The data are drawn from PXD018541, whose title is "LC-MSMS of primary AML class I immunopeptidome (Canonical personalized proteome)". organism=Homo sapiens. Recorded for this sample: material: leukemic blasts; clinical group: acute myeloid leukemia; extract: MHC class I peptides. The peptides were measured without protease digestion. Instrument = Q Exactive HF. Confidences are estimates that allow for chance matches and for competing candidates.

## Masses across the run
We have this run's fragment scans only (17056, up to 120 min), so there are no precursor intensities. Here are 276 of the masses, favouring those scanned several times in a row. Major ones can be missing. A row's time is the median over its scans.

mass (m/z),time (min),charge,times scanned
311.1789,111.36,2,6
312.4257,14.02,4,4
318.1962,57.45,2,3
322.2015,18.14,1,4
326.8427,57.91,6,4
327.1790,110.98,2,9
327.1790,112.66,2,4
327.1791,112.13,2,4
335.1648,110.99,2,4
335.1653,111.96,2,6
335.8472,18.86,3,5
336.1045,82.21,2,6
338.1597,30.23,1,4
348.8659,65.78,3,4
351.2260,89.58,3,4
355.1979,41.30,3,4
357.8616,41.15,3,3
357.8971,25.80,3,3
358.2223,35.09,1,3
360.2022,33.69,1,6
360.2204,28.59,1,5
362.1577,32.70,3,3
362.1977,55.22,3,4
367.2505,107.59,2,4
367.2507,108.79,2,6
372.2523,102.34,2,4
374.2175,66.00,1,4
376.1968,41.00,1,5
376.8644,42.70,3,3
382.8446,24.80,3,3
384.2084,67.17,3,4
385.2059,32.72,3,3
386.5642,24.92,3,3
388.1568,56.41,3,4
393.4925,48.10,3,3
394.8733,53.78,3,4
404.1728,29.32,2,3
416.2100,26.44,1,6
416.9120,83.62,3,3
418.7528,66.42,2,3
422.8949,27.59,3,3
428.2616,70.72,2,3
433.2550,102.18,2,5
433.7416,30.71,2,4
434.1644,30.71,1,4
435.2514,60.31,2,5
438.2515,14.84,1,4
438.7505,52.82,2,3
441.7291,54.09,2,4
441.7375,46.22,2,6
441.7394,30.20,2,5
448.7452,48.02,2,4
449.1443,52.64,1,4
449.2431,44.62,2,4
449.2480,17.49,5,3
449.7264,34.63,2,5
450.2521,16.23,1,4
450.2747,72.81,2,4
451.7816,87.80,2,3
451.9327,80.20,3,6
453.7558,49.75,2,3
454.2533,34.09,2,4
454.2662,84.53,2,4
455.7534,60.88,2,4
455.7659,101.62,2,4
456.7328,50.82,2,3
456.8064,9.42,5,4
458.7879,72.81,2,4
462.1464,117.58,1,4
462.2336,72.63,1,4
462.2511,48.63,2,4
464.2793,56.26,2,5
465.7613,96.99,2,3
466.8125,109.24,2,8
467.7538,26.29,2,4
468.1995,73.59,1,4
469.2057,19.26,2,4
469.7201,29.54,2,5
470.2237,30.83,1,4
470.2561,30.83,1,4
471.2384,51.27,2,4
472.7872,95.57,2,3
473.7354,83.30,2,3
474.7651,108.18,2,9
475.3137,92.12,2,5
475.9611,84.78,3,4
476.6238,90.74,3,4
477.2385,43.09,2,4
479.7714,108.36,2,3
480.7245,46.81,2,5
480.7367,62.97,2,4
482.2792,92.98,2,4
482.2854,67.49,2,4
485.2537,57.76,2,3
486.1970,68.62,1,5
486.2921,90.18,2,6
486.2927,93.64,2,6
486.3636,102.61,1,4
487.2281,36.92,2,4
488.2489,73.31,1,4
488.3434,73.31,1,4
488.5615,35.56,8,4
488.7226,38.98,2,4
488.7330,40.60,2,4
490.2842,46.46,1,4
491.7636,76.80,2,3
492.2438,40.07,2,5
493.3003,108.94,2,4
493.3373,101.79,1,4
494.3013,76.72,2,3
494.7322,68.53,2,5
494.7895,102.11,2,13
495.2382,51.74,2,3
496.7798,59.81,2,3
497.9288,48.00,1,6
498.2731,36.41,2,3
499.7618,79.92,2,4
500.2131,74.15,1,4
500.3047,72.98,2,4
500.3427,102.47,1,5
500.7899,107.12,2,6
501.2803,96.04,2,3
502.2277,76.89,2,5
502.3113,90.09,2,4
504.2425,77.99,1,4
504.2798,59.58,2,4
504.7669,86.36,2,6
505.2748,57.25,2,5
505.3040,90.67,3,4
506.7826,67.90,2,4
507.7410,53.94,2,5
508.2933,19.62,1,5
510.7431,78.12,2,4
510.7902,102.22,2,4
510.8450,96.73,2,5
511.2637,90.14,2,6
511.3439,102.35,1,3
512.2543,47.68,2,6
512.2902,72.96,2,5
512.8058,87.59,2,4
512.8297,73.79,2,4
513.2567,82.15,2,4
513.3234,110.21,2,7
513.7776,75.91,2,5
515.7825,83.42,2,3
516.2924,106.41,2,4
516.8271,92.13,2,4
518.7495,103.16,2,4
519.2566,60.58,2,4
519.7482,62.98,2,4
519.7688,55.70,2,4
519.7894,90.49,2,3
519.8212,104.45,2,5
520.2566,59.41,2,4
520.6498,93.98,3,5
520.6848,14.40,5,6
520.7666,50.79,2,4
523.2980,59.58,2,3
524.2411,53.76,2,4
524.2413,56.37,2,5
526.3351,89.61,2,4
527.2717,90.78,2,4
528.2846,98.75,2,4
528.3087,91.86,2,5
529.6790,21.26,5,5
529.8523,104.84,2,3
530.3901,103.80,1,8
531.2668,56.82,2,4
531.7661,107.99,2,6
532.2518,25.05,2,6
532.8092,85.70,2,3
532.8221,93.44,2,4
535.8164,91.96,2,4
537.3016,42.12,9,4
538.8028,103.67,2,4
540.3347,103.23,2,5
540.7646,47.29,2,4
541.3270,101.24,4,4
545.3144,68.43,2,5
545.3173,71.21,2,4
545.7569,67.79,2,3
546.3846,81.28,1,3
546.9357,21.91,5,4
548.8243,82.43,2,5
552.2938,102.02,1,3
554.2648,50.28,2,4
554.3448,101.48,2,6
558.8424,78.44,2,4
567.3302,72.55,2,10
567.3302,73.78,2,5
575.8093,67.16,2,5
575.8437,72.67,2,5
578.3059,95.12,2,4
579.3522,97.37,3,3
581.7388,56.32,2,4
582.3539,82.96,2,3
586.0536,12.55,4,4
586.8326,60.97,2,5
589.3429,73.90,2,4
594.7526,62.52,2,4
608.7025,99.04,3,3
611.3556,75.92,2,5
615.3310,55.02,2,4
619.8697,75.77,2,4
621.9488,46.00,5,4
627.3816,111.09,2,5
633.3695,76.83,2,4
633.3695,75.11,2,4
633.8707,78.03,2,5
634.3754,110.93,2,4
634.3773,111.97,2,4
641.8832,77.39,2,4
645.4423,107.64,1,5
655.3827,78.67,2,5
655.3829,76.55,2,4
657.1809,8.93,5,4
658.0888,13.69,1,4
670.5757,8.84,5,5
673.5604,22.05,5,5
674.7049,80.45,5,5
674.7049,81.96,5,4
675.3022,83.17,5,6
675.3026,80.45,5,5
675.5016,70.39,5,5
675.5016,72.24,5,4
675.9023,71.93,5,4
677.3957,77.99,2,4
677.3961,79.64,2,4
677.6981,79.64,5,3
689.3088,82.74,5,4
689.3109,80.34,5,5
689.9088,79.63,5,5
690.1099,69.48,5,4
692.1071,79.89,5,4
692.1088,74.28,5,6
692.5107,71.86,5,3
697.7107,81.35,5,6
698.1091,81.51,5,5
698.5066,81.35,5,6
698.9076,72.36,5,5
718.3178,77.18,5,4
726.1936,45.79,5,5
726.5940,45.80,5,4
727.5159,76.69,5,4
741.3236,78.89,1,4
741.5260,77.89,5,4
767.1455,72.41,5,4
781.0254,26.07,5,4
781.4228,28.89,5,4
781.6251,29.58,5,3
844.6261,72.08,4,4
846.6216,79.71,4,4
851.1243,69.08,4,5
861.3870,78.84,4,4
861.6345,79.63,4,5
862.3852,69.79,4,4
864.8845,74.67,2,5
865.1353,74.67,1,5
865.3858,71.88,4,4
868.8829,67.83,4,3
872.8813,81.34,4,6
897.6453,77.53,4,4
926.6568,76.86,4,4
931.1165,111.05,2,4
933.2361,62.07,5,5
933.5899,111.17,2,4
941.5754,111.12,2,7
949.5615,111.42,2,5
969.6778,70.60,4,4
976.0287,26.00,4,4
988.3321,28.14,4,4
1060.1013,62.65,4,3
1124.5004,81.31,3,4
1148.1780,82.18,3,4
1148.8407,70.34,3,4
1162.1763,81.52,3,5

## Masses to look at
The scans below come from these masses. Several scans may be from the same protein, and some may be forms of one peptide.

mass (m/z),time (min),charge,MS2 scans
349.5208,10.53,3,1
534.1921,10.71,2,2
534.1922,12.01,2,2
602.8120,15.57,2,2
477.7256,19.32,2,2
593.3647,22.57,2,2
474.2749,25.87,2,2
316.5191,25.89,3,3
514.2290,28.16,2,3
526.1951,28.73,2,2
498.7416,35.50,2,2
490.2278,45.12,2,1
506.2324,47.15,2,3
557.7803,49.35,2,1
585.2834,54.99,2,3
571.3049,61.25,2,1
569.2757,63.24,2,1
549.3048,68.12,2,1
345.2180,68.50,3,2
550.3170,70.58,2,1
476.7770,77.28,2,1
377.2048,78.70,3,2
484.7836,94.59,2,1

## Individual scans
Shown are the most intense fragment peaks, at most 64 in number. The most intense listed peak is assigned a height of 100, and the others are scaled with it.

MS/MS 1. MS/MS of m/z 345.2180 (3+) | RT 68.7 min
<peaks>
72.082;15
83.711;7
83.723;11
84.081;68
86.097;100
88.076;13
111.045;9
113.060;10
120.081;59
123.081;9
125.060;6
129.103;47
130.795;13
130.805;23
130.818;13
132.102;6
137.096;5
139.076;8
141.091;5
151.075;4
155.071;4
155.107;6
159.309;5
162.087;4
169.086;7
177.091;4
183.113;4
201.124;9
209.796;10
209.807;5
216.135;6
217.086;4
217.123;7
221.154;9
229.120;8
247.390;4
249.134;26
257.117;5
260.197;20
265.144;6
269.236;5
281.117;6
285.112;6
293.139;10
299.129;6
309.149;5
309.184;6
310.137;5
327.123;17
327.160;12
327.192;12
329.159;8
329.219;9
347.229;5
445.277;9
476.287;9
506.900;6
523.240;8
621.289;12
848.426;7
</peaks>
Peak identities: 84.081 -> immonium K-NH3, 86.097 -> immonium L/I, 120.081 -> immonium F, 132.102 -> y1, 216.135 -> b2, 260.197 -> y2, 329.219 -> b3, 445.277 -> y4, 476.287 -> b4
Interpretation: KSLFLGQKL
Est. probability: 99%
Not ruled out: none in contention

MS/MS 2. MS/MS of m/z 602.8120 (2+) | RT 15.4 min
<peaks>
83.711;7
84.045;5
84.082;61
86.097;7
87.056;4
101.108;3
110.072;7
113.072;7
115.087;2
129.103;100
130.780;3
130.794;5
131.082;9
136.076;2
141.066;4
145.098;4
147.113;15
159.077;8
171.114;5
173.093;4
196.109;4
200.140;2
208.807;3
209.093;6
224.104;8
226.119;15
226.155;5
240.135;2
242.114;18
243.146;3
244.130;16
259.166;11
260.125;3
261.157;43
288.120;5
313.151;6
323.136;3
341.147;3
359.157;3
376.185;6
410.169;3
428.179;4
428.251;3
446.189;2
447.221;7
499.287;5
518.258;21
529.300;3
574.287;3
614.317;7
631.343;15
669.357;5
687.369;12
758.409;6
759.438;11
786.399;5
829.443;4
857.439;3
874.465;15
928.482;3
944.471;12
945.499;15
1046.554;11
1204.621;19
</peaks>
Peak identities: 84.082 -> immonium K-NH3, 86.097 -> immonium L/I, 87.056 -> immonium N, 101.108 -> immonium K, 129.103 -> y1-H2O, 131.082 -> a2, 141.066 -> b2-H2O, 145.098 -> internal TA-CO, 147.113 -> y1, 159.077 -> b2, 173.093 -> internal TA, 242.114 -> b3-H2O, 243.146 -> y2-H2O, 244.130 -> y2-NH3, 260.125 -> b3, 261.157 -> y2, 288.120 -> internal TAD, 313.151 -> b4-H2O, 359.157 -> y3-NH3, 376.185 -> y3, 428.179 -> b5-H2O, 428.251 -> internal ADKI, 446.189 -> b5, 447.221 -> y4, 518.258 -> y5, 574.287 -> b6, 614.317 -> y6-NH3, 631.343 -> y6, 669.357 -> b7-H2O, 687.369 -> b7, 758.409 -> b8, 759.438 -> y7, 829.443 -> b9, 857.439 -> y8-NH3, 874.465 -> y8, 928.482 -> y9-NH3, 944.471 -> b10, 945.499 -> y9, 1046.554 -> y10, 1204.621 -> precursor
Interpretation: GTTADKIAADNK
Est. probability: 99%
Not ruled out: none in contention

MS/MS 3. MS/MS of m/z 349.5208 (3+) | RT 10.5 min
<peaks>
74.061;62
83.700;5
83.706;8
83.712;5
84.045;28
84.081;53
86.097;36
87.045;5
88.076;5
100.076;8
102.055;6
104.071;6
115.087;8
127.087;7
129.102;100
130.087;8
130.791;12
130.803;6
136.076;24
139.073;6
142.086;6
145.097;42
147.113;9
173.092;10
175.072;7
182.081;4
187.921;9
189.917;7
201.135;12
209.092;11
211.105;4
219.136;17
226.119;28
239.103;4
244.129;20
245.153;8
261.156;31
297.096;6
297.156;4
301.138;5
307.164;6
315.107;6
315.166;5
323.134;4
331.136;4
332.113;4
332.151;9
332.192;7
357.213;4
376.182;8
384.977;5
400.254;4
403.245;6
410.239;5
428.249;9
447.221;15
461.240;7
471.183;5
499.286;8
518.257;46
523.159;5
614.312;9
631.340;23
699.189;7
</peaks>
Relative to scan 2, this peptide measures about 158.07 Da lighter. Recurring here: that scan's y1, y2, y3, y4, y5 and y6.
Peak identities: 74.061 -> y1++, 84.081 -> immonium K-NH3, 86.097 -> immonium L/I, 129.102 -> y1-H2O, 130.087 -> y1-NH3, 145.097 -> a2, 147.113 -> y1, 173.092 -> b2, 244.129 -> y2-NH3, 261.156 -> y2, 315.166 -> internal ADK, 357.213 -> internal DKI, 376.182 -> y3, 428.249 -> internal ADKI, 447.221 -> y4, 518.257 -> y5, 614.312 -> y6-NH3, 631.340 -> y6
Interpretation: TADKIAADNK
Est. probability: 99%
Not ruled out: none in contention

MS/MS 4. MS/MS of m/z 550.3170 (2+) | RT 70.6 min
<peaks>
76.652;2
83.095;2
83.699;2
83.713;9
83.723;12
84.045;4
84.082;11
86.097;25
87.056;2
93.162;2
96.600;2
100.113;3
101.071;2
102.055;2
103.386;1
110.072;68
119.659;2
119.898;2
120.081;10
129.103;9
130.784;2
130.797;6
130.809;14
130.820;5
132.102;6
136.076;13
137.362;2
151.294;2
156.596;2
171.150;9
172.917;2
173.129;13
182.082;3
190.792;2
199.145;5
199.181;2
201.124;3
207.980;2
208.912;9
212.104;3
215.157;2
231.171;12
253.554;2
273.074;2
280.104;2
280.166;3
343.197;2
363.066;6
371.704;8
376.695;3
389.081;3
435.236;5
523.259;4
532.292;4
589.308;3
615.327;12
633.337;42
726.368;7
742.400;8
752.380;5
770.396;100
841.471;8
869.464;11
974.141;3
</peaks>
Peak identities: 86.097 -> immonium L/I, 110.072 -> immonium H, 120.081 -> immonium F, 132.102 -> y1, 171.150 -> internal VV-CO, 199.145 -> internal VV, 231.171 -> y2, 376.695 -> b6-H2O++, 435.236 -> b7++, 532.292 -> b4, 615.327 -> b5-H2O, 633.337 -> b5, 742.400 -> a6, 752.380 -> b6-H2O, 770.396 -> b6, 841.471 -> a7, 869.464 -> b7
Interpretation: FRDITHVVL
Est. probability: 99%
Not ruled out: none in contention

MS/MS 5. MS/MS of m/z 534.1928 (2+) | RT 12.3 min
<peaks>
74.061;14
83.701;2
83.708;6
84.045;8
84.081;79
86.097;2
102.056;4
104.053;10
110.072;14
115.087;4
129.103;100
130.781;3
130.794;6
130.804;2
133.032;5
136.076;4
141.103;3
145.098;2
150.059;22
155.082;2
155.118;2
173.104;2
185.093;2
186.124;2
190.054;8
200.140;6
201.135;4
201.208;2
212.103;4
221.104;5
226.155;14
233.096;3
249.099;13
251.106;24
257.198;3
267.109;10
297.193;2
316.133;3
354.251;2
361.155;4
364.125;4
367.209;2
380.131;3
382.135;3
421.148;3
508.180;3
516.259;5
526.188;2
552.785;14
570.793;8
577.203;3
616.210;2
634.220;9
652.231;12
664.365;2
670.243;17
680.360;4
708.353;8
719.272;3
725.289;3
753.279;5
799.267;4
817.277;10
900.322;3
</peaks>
Peak identities: 74.061 -> immonium T, 84.045 -> immonium E-H2O, 102.056 -> a1, 104.053 -> immonium M, 110.072 -> immonium H, 150.059 -> y1, 233.096 -> y2-H2O, 249.099 -> b2-H2O, 251.106 -> y2, 267.109 -> b2, 364.125 -> b3-H2O, 380.131 -> y3-H2O, 382.135 -> b3, 421.148 -> b4-H2O, 508.180 -> b5-H2O, 526.188 -> b5, 652.231 -> b7-H2O, 670.243 -> b7, 753.279 -> b8-CH4SO, 799.267 -> b8-H2O, 817.277 -> b8, 900.322 -> b9-H2O
Interpretation: EHDGSSGM[Oxidation]TM
Est. probability: 99%
Not ruled out: none in contention

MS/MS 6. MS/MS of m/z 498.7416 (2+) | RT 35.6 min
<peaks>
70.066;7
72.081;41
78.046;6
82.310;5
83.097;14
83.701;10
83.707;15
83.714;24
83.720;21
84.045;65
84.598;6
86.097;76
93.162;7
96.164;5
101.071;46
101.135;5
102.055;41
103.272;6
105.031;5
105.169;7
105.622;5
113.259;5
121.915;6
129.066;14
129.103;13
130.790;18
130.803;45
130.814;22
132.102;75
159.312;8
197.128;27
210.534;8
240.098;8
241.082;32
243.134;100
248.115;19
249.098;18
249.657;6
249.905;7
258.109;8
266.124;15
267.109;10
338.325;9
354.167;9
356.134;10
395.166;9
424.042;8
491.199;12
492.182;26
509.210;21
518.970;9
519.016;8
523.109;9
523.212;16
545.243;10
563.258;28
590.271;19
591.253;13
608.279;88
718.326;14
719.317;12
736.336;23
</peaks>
Peak identities: 72.081 -> immonium V, 84.045 -> immonium E-H2O, 86.097 -> immonium L/I, 101.071 -> a1, 102.055 -> immonium E, 132.102 -> y1, 240.098 -> internal QE-H2O, 243.134 -> y2-H2O, 248.115 -> b2-H2O, 249.098 -> b2-NH3, 258.109 -> internal QE, 266.124 -> b2, 267.109 -> internal HE, 395.166 -> b3, 491.199 -> b5-H2O, 492.182 -> b5-NH3, 509.210 -> b5, 590.271 -> b6-H2O, 591.253 -> b6-NH3, 608.279 -> b6, 718.326 -> b7-H2O, 719.317 -> b7-NH3, 736.336 -> b7
Interpretation: QHEGGVQEL
Est. probability: 99%
Not ruled out: none in contention

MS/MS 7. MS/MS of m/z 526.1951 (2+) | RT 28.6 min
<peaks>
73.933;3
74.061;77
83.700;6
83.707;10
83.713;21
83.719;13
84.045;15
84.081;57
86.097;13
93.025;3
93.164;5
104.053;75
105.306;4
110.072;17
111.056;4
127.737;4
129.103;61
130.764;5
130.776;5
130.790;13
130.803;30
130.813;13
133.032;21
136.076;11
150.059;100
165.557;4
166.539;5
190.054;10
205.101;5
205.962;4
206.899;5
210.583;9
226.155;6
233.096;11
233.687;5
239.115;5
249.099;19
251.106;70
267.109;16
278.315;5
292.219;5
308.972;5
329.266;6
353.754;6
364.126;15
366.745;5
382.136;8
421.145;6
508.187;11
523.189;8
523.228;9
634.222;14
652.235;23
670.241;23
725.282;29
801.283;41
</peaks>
Compared with scan 5, this peptide measures about 16.00 Da lighter. Recurring here: that scan's b2, b3, b7, y1 and y2. Moved by the same mass: that scan's b8 to 801.283.
Peak identities: 74.061 -> immonium T, 84.045 -> immonium E-H2O, 104.053 -> immonium M, 110.072 -> immonium H, 150.059 -> y1, 233.096 -> y2-H2O, 239.115 -> a2, 249.099 -> b2-H2O, 251.106 -> y2, 267.109 -> b2, 364.126 -> b3-H2O, 382.136 -> b3, 421.145 -> b4-H2O, 652.235 -> b7-H2O, 670.241 -> b7, 801.283 -> b8
Interpretation: EHDGSSGMTM
Est. probability: 99%
Not ruled out: none in contention

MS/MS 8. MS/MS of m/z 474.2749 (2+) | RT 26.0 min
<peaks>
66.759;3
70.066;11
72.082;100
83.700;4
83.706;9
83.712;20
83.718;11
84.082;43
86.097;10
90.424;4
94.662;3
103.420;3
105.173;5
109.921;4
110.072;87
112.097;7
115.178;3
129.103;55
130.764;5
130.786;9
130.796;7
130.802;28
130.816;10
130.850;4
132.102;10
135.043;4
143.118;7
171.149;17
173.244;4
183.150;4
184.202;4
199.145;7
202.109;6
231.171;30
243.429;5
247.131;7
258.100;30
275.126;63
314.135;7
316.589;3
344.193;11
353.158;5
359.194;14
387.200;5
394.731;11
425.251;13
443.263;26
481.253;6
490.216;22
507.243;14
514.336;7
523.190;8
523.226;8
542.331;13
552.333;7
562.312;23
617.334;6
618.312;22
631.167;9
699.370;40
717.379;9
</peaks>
Peak identities: 72.082 -> immonium V, 84.082 -> immonium K-NH3, 86.097 -> immonium L/I, 110.072 -> immonium H, 132.102 -> y1, 171.149 -> internal VV-CO, 199.145 -> internal VV, 231.171 -> y2, 247.131 -> a2, 275.126 -> b2, 344.193 -> internal SGAK, 353.158 -> internal HSGA, 359.194 -> b7++, 490.216 -> b5, 618.312 -> b6, 699.370 -> b7-H2O, 717.379 -> b7
Interpretation: HHSGAKVVL
Est. probability: 99%
Not ruled out: none in contention

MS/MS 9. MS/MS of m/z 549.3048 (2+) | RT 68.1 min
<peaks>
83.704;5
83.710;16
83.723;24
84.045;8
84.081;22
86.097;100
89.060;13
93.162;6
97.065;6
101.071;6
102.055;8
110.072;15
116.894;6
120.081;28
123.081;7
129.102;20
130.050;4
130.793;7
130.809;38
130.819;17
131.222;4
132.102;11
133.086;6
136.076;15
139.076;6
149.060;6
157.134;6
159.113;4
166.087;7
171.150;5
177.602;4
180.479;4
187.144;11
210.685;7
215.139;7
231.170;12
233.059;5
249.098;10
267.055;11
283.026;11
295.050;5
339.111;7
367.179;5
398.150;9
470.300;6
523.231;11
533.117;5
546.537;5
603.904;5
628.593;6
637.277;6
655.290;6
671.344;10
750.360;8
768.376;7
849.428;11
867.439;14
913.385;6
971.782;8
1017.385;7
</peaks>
Peak identities: 84.045 -> immonium E-H2O, 84.081 -> immonium K-NH3, 86.097 -> immonium L/I, 102.055 -> a1, 110.072 -> immonium H, 132.102 -> y1, 231.170 -> y2, 249.098 -> b2-H2O, 398.150 -> b3, 470.300 -> internal KEIV, 637.277 -> b5-H2O, 655.290 -> b5, 750.360 -> b6-H2O, 768.376 -> b6, 849.428 -> b7-H2O, 867.439 -> b7
Interpretation: EHMKEIVVL
Est. probability: 99%
Not ruled out: none in contention

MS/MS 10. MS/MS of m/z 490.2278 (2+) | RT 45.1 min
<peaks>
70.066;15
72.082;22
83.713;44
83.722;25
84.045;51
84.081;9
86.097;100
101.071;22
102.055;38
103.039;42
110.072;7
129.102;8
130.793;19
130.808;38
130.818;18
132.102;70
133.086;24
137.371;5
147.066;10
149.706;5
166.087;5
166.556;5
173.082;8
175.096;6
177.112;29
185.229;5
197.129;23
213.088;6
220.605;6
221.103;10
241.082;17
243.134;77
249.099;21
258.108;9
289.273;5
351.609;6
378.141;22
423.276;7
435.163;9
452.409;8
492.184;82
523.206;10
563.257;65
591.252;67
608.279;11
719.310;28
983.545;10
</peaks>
Compared with scan 6, this peptide measures about 17.03 Da lighter. The peaks in common include that scan's y1. Shifted by that mass: scan 6's b2 to 249.099, b3 to 378.141, b5 to 492.184, b6 to 591.252, b7 to 719.310.
Peak identities: 72.082 -> immonium V, 84.045 -> a1, 86.097 -> immonium L/I, 101.071 -> immonium Q, 102.055 -> immonium E, 110.072 -> immonium H, 132.102 -> y1, 221.103 -> a2, 243.134 -> y2-H2O, 249.099 -> b2, 258.108 -> internal QE, 378.141 -> b3, 435.163 -> b4, 492.184 -> b5, 563.257 -> a6, 591.252 -> b6, 719.310 -> b7
Interpretation: [Gln->pyro-Glu]-QHEGGVQEL
Est. probability: 99%
Not ruled out: none in contention

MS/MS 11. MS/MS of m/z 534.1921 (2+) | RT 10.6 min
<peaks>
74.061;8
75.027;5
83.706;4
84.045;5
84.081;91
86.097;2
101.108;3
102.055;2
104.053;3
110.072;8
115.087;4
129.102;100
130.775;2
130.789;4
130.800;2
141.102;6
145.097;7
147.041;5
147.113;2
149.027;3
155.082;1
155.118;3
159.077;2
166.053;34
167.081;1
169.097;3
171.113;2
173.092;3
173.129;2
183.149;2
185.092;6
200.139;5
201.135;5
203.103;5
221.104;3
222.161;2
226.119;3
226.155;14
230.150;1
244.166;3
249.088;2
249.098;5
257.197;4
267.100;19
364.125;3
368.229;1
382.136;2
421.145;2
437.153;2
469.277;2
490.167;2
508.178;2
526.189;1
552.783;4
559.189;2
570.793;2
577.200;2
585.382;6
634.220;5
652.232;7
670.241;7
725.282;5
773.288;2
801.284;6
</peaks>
The same precursor as scan 5, but 2 min earlier. A modification may sit on another residue here, which would move the fragments between the two sites. Recurring here: scan 5's b3, b5 and b7.
Peak identities: 74.061 -> immonium T, 84.045 -> immonium E-H2O, 102.055 -> a1, 104.053 -> immonium M, 110.072 -> immonium H, 166.053 -> y1, 203.103 -> y2-CH4SO, 249.088 -> y2-H2O, 249.098 -> b2-H2O, 267.100 -> y2, 364.125 -> b3-H2O, 382.136 -> b3, 421.145 -> b4-H2O, 437.153 -> y4-H2O, 508.178 -> b5-H2O, 526.189 -> b5, 652.232 -> b7-H2O, 670.241 -> b7, 773.288 -> a8, 801.284 -> b8
Interpretation: EHDGSSGMTM[Oxidation]
Est. probability: 99%
Not ruled out: none in contention

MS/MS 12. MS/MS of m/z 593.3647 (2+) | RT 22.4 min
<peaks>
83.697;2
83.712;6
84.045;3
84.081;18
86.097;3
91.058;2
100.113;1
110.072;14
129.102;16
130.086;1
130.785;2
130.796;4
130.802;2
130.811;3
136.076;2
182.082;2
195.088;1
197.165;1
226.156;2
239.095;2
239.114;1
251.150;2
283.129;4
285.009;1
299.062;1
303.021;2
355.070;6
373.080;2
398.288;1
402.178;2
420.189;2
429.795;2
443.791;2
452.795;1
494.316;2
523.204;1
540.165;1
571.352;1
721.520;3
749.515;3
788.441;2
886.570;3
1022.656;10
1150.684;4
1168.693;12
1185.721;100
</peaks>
Peak identities: 84.081 -> immonium K-NH3, 86.097 -> immonium L/I, 110.072 -> immonium H, 136.076 -> immonium Y, 182.082 -> y1, 283.129 -> y2, 398.288 -> b3, 402.178 -> y3-H2O, 420.189 -> y3, 443.791 -> b7-NH3++, 494.316 -> b8-NH3++, 749.515 -> b6-NH3, 788.441 -> y6, 886.570 -> b7-NH3, 1185.721 -> precursor
Interpretation: KIRRVLHTY
Est. probability: 99%
Not ruled out: none in contention

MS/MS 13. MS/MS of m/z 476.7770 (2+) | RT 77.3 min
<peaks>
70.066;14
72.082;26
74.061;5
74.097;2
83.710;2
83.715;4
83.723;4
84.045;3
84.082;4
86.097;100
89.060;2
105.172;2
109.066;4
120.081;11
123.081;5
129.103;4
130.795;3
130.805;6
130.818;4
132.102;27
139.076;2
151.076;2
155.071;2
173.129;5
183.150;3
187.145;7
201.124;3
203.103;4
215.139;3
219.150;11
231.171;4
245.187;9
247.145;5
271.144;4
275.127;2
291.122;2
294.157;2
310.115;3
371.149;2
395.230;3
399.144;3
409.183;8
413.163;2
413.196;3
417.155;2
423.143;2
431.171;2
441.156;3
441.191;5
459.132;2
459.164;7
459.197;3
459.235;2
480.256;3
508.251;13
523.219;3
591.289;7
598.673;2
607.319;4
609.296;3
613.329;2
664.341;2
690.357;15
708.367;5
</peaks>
Peak identities: 72.082 -> immonium V, 74.061 -> immonium T, 86.097 -> immonium L/I, 129.103 -> a2, 132.102 -> y1, 173.129 -> internal VT-CO, 187.145 -> internal TL-CO, 201.124 -> internal VT, 215.139 -> internal TL, 245.187 -> y2, 294.157 -> b3, 310.115 -> internal GHD, 409.183 -> b4, 480.256 -> a5, 508.251 -> b5, 607.319 -> b6, 690.357 -> b7-H2O, 708.367 -> b7
Interpretation: VGHDVVTLL
Est. probability: 99%
Not ruled out: none in contention

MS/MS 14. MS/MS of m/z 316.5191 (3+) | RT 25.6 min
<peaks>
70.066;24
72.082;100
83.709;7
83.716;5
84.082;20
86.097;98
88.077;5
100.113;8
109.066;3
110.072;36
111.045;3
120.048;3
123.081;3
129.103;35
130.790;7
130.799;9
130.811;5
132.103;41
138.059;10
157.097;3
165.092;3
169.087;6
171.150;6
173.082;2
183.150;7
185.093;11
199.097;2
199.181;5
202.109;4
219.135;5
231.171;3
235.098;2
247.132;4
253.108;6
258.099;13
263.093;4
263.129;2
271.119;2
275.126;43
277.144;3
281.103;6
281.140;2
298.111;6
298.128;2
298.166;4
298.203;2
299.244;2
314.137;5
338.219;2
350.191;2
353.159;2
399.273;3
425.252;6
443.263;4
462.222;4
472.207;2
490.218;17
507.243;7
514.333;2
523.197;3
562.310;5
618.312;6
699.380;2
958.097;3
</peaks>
The same neutral mass as scan 8, in a different charge state and at about the same time. The peaks in common include scan 8's b2, b5, b6, y1 and y2.
Peak identities: 72.082 -> immonium V, 84.082 -> immonium K-NH3, 86.097 -> immonium L/I, 110.072 -> immonium H, 132.103 -> y1, 231.171 -> y2, 247.132 -> a2, 275.126 -> b2, 350.191 -> b7-H2O++, 353.159 -> internal HSGA, 462.222 -> a5, 472.207 -> b5-H2O, 490.218 -> b5, 618.312 -> b6
Interpretation: HHSGAKVVL
Est. probability: 99%
Not ruled out: none in contention

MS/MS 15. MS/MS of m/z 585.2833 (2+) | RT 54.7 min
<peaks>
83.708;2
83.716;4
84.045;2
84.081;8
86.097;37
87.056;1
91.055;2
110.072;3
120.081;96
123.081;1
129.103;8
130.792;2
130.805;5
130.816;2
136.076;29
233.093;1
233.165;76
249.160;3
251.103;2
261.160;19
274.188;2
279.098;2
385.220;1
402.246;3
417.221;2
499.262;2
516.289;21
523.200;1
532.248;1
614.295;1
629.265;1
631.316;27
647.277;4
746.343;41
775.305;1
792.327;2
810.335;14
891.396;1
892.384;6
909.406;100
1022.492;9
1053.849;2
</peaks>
Peak identities: 84.045 -> immonium Q-NH3, 86.097 -> immonium L/I, 87.056 -> immonium N, 120.081 -> immonium F, 136.076 -> immonium Y, 233.165 -> a2, 251.103 -> internal YD-CO, 261.160 -> b2, 274.188 -> y2, 279.098 -> internal YD, 385.220 -> y3-NH3, 402.246 -> y3, 499.262 -> y4-NH3, 516.289 -> y4, 614.295 -> y5-NH3, 631.316 -> y5, 746.343 -> y6, 891.396 -> y7-H2O, 892.384 -> y7-NH3, 909.406 -> y7, 1022.492 -> y8
Interpretation: FLYDDNQRV
Est. probability: 99%
Not ruled out: none in contention

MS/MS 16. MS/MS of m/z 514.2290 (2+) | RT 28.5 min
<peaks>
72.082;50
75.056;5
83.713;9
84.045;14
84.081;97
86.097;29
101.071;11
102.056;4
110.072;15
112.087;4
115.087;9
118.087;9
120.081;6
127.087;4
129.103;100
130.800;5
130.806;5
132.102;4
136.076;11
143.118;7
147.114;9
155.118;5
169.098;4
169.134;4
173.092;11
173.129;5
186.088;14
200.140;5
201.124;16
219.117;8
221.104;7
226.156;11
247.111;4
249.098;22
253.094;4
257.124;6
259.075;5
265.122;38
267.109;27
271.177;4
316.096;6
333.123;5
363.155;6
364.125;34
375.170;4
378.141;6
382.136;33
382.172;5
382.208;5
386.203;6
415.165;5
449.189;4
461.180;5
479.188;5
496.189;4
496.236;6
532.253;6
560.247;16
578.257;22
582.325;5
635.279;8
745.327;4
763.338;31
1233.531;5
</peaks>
Peak identities: 72.082 -> immonium V, 84.045 -> immonium E-H2O, 101.071 -> immonium Q, 102.056 -> a1, 110.072 -> immonium H, 118.087 -> y1, 201.124 -> y2-CH4SO, 247.111 -> y2-H2O, 249.098 -> b2-H2O, 265.122 -> y2, 267.109 -> b2, 333.123 -> internal GQM[Oxidation], 364.125 -> b3-H2O, 375.170 -> y3-H2O, 382.136 -> b3, 382.172 -> b7++, 382.208 -> internal PVGQ, 386.203 -> y4-CH4SO, 461.180 -> b4-H2O, 479.188 -> b4, 560.247 -> b5-H2O, 578.257 -> b5, 582.325 -> y6-CH4SO, 635.279 -> b6, 745.327 -> b7-H2O, 763.338 -> b7
Interpretation: EHDPVGQM[Oxidation]V
Est. probability: 99%
Not ruled out: none in contention

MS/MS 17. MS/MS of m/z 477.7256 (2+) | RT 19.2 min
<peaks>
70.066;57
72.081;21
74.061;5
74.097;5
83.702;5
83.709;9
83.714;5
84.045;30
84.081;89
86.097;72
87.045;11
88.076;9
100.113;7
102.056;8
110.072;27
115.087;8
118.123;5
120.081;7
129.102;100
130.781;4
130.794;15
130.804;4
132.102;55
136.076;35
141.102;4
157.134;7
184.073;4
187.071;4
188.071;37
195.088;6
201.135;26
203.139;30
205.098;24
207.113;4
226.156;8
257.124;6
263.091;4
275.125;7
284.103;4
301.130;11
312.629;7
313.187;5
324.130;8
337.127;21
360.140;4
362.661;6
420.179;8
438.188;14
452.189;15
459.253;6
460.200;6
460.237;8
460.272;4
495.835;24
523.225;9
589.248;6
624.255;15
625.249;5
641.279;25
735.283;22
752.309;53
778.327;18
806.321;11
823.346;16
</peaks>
Peak identities: 84.045 -> immonium E-H2O, 86.097 -> immonium L/I, 102.056 -> immonium E, 110.072 -> immonium H, 132.102 -> y1, 136.076 -> immonium Y, 203.139 -> y2, 301.130 -> b2, 312.629 -> b5++, 313.187 -> y3-H2O, 324.130 -> internal HGE, 420.179 -> b3-H2O, 438.188 -> b3, 452.189 -> internal HGEQ, 460.237 -> y4, 624.255 -> b5, 735.283 -> b6-NH3, 752.309 -> b6, 806.321 -> b7-NH3, 823.346 -> b7
Interpretation: YHHGEQAL
Est. probability: 99%
Not ruled out: none in contention

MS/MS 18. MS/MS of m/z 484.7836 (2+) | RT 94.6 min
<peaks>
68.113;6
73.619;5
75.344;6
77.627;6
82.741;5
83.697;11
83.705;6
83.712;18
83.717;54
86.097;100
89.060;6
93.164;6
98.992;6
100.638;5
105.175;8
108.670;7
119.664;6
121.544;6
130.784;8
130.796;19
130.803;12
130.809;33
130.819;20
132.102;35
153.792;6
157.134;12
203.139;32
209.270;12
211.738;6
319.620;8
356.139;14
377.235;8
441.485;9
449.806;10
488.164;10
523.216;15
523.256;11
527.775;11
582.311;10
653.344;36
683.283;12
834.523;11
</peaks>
Peak identities: 86.097 -> immonium L/I, 132.102 -> y1, 203.139 -> y2, 356.139 -> b3, 582.311 -> b5, 653.344 -> b6
Interpretation: M[Oxidation]HALLAIAL
Est. probability: 99%
Not ruled out: none in contention

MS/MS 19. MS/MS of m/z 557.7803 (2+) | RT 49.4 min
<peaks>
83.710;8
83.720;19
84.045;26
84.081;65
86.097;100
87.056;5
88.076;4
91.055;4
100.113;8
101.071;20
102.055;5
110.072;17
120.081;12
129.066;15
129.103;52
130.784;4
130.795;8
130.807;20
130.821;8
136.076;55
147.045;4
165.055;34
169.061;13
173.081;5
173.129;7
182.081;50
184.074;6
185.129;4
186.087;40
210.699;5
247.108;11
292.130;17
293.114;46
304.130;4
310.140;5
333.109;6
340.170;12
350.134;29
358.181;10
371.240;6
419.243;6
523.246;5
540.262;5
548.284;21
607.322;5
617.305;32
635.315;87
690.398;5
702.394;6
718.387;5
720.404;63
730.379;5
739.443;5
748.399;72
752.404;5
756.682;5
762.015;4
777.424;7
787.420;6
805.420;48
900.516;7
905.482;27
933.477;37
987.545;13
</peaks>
Peak identities: 84.045 -> immonium E-H2O, 86.097 -> immonium L/I, 101.071 -> immonium Q, 102.055 -> immonium E, 136.076 -> immonium Y, 182.081 -> y1, 186.087 -> internal GQ, 292.130 -> y2-H2O, 293.114 -> y2-NH3, 310.140 -> y2, 350.134 -> y3-NH3, 419.243 -> b3, 548.284 -> b4, 607.322 -> a5, 617.305 -> b5-H2O, 635.315 -> b5, 720.404 -> a6, 748.399 -> b6, 777.424 -> a7, 805.420 -> b7, 905.482 -> a8, 933.477 -> b8
Interpretation: RVYESIGQY
Est. probability: 99%
Not ruled out: none in contention

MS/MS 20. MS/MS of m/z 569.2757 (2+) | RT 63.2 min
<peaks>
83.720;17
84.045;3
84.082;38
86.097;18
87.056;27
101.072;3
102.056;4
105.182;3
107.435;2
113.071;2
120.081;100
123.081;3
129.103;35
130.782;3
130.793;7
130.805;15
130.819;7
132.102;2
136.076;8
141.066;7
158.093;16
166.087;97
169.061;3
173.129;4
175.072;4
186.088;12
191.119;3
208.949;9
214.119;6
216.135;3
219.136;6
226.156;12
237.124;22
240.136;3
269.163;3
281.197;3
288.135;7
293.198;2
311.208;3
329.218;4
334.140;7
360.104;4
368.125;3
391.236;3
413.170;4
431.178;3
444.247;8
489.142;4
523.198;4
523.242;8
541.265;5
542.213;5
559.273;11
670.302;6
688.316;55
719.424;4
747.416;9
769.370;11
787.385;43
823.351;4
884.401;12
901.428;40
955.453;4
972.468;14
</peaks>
Peak identities: 84.045 -> immonium E-H2O, 84.082 -> immonium K-NH3, 86.097 -> immonium L/I, 87.056 -> immonium N, 102.056 -> immonium E, 120.081 -> immonium F, 158.093 -> internal NA-CO, 166.087 -> y1, 186.088 -> internal NA, 214.119 -> internal VN, 216.135 -> b2, 237.124 -> y2, 311.208 -> b3-H2O, 329.218 -> b3, 334.140 -> y3-NH3, 360.104 -> internal DDE, 431.178 -> internal SLDD, 444.247 -> b4, 541.265 -> b5-H2O, 559.273 -> b5, 670.302 -> b6-H2O, 688.316 -> b6, 769.370 -> b7-H2O, 787.385 -> b7, 884.401 -> b8-NH3, 901.428 -> b8, 972.468 -> b9
Interpretation: KSLDDEVNAF
Est. probability: 99%
Not ruled out: none in contention

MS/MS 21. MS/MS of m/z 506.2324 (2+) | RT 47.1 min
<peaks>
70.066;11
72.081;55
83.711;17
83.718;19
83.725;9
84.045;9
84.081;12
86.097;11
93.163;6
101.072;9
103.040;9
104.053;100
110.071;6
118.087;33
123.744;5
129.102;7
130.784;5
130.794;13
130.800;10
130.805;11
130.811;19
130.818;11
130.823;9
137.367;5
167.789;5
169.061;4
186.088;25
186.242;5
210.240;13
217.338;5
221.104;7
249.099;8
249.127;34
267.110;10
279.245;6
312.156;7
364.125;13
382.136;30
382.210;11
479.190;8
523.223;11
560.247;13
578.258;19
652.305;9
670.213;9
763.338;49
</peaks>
Against scan 16, this peptide measures about 15.99 Da lighter. The peaks in common include that scan's b2, b3, b4, b5, b7 and y1. Moved by the same mass: that scan's y2 to 249.127.
Peak identities: 70.066 -> immonium P, 72.081 -> immonium V, 84.045 -> immonium E-H2O, 101.072 -> immonium Q, 104.053 -> immonium M, 110.071 -> immonium H, 118.087 -> y1, 186.088 -> internal GQ, 249.099 -> b2-H2O, 249.127 -> y2, 267.110 -> b2, 312.156 -> internal DPV, 364.125 -> b3-H2O, 382.136 -> b3, 382.210 -> internal PVGQ, 479.190 -> b4, 560.247 -> b5-H2O, 578.258 -> b5, 763.338 -> b7
Interpretation: EHDPVGQMV
Est. probability: 99%
Not ruled out: none in contention

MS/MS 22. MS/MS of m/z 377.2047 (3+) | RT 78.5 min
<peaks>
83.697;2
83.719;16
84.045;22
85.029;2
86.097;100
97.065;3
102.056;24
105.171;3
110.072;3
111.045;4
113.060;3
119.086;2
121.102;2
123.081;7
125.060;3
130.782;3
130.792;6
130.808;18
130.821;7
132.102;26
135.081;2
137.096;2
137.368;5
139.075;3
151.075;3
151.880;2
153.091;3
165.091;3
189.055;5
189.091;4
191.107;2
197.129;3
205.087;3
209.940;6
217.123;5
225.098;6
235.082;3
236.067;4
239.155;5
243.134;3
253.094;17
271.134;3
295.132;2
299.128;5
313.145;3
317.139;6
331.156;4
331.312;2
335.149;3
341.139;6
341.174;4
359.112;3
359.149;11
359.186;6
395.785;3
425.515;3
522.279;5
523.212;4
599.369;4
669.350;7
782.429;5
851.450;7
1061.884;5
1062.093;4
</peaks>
Peak identities: 84.045 -> immonium E-H2O, 86.097 -> immonium L/I, 102.056 -> immonium E, 110.072 -> immonium H, 132.102 -> y1, 225.098 -> a2, 235.082 -> b2-H2O, 243.134 -> y2-H2O, 253.094 -> b2, 522.279 -> b4, 669.350 -> b5, 782.429 -> b6, 851.450 -> b7-H2O
Interpretation: DHIRFISEL
Est. probability: 99%
Not ruled out: none in contention

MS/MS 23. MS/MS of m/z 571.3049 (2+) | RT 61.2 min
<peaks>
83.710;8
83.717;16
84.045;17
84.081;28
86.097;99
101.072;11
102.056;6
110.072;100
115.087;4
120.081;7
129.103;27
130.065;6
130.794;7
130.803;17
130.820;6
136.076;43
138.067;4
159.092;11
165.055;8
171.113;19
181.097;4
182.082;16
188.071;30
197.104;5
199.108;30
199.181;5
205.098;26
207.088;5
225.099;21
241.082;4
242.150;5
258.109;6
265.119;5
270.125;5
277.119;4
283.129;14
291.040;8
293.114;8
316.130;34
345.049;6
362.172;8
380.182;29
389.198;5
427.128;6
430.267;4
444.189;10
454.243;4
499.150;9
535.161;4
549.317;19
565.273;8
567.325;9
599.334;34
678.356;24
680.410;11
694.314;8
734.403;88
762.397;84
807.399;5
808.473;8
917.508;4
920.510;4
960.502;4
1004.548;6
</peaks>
Peak identities: 84.045 -> immonium E-H2O, 84.081 -> immonium K-NH3, 86.097 -> immonium L/I, 101.072 -> immonium Q, 102.056 -> immonium E, 110.072 -> immonium H, 159.092 -> immonium W, 197.104 -> a2, 205.098 -> y1, 207.088 -> b2-H2O, 225.099 -> b2, 316.130 -> y2-H2O, 430.267 -> internal STKL, 444.189 -> y3-H2O, 454.243 -> b4, 549.317 -> b5-H2O, 567.325 -> b5, 680.410 -> b6, 808.473 -> b7, 917.508 -> y7, 1004.548 -> y8
Interpretation: HSTKLIQEW
Est. probability: 99%
Not ruled out: none in contention

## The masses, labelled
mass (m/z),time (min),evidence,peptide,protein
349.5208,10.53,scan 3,TADKIAADNK,"spa of Staphylococcus aureus, a contaminant"
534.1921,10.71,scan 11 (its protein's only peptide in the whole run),EHDGSSGMTM[Oxidation],ZFX (rests on one peptide)
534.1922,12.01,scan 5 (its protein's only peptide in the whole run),EHDGSSGM[Oxidation]TM,ZFX (rests on one peptide)
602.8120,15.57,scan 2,GTTADKIAADNK,"spa of Staphylococcus aureus, a contaminant"
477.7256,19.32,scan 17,YHHGEQAL,TOP2B
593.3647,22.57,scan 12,KIRRVLHTY,SEPTIN6
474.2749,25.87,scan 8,HHSGAKVVL,CCT7
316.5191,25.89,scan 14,HHSGAKVVL,CCT7
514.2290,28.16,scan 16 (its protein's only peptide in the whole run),EHDPVGQM[Oxidation]V,CSE1L (rests on one peptide)
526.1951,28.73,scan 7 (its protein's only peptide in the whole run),EHDGSSGMTM,ZFX (rests on one peptide)
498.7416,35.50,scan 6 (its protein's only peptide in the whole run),QHEGGVQEL,NUDC (rests on one peptide)
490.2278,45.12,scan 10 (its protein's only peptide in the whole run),[Gln->pyro-Glu]-QHEGGVQEL,NUDC (rests on one peptide)
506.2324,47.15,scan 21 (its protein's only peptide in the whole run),EHDPVGQMV,CSE1L (rests on one peptide)
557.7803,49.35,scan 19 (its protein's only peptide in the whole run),RVYESIGQY,PALS1 (rests on one peptide)
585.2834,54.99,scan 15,FLYDDNQRV,TOP2B (or a close relative)
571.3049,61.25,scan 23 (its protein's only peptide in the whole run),HSTKLIQEW,GNE (rests on one peptide)
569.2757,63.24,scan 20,KSLDDEVNAF,SEPTIN6
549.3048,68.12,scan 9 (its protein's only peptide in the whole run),EHMKEIVVL,RCN1 (rests on one peptide)
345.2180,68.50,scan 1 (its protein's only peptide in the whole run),KSLFLGQKL,MACROH2A1 (rests on one peptide)
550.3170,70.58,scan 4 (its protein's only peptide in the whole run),FRDITHVVL,TYK2 (rests on one peptide)
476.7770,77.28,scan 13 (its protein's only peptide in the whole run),VGHDVVTLL,HK1 (rests on one peptide)
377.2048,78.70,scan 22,DHIRFISEL,CYFIP2
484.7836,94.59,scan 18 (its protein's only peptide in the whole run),M[Oxidation]HALLAIAL,EIF3L (rests on one peptide)

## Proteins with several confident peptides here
- Scans 2 and 3: 2 peptides of Immunoglobulin G-binding protein A (spa, P38507, Staphylococcus aureus), a common contaminant. These scans cover residues 431-442 of its 508 residues.
- Scans 12 and 20: 2 peptides of Septin-6 (SEPTIN6, Q14141). These scans cover residues 135-143 and 387-396 of its 434 residues.
- Scans 15 and 17: 2 peptides of DNA topoisomerase 2-beta (TOP2B, Q02880). These scans cover residues 778-785 and 849-857 of its 1626 residues. 1 of the peptides could also come from a close relative.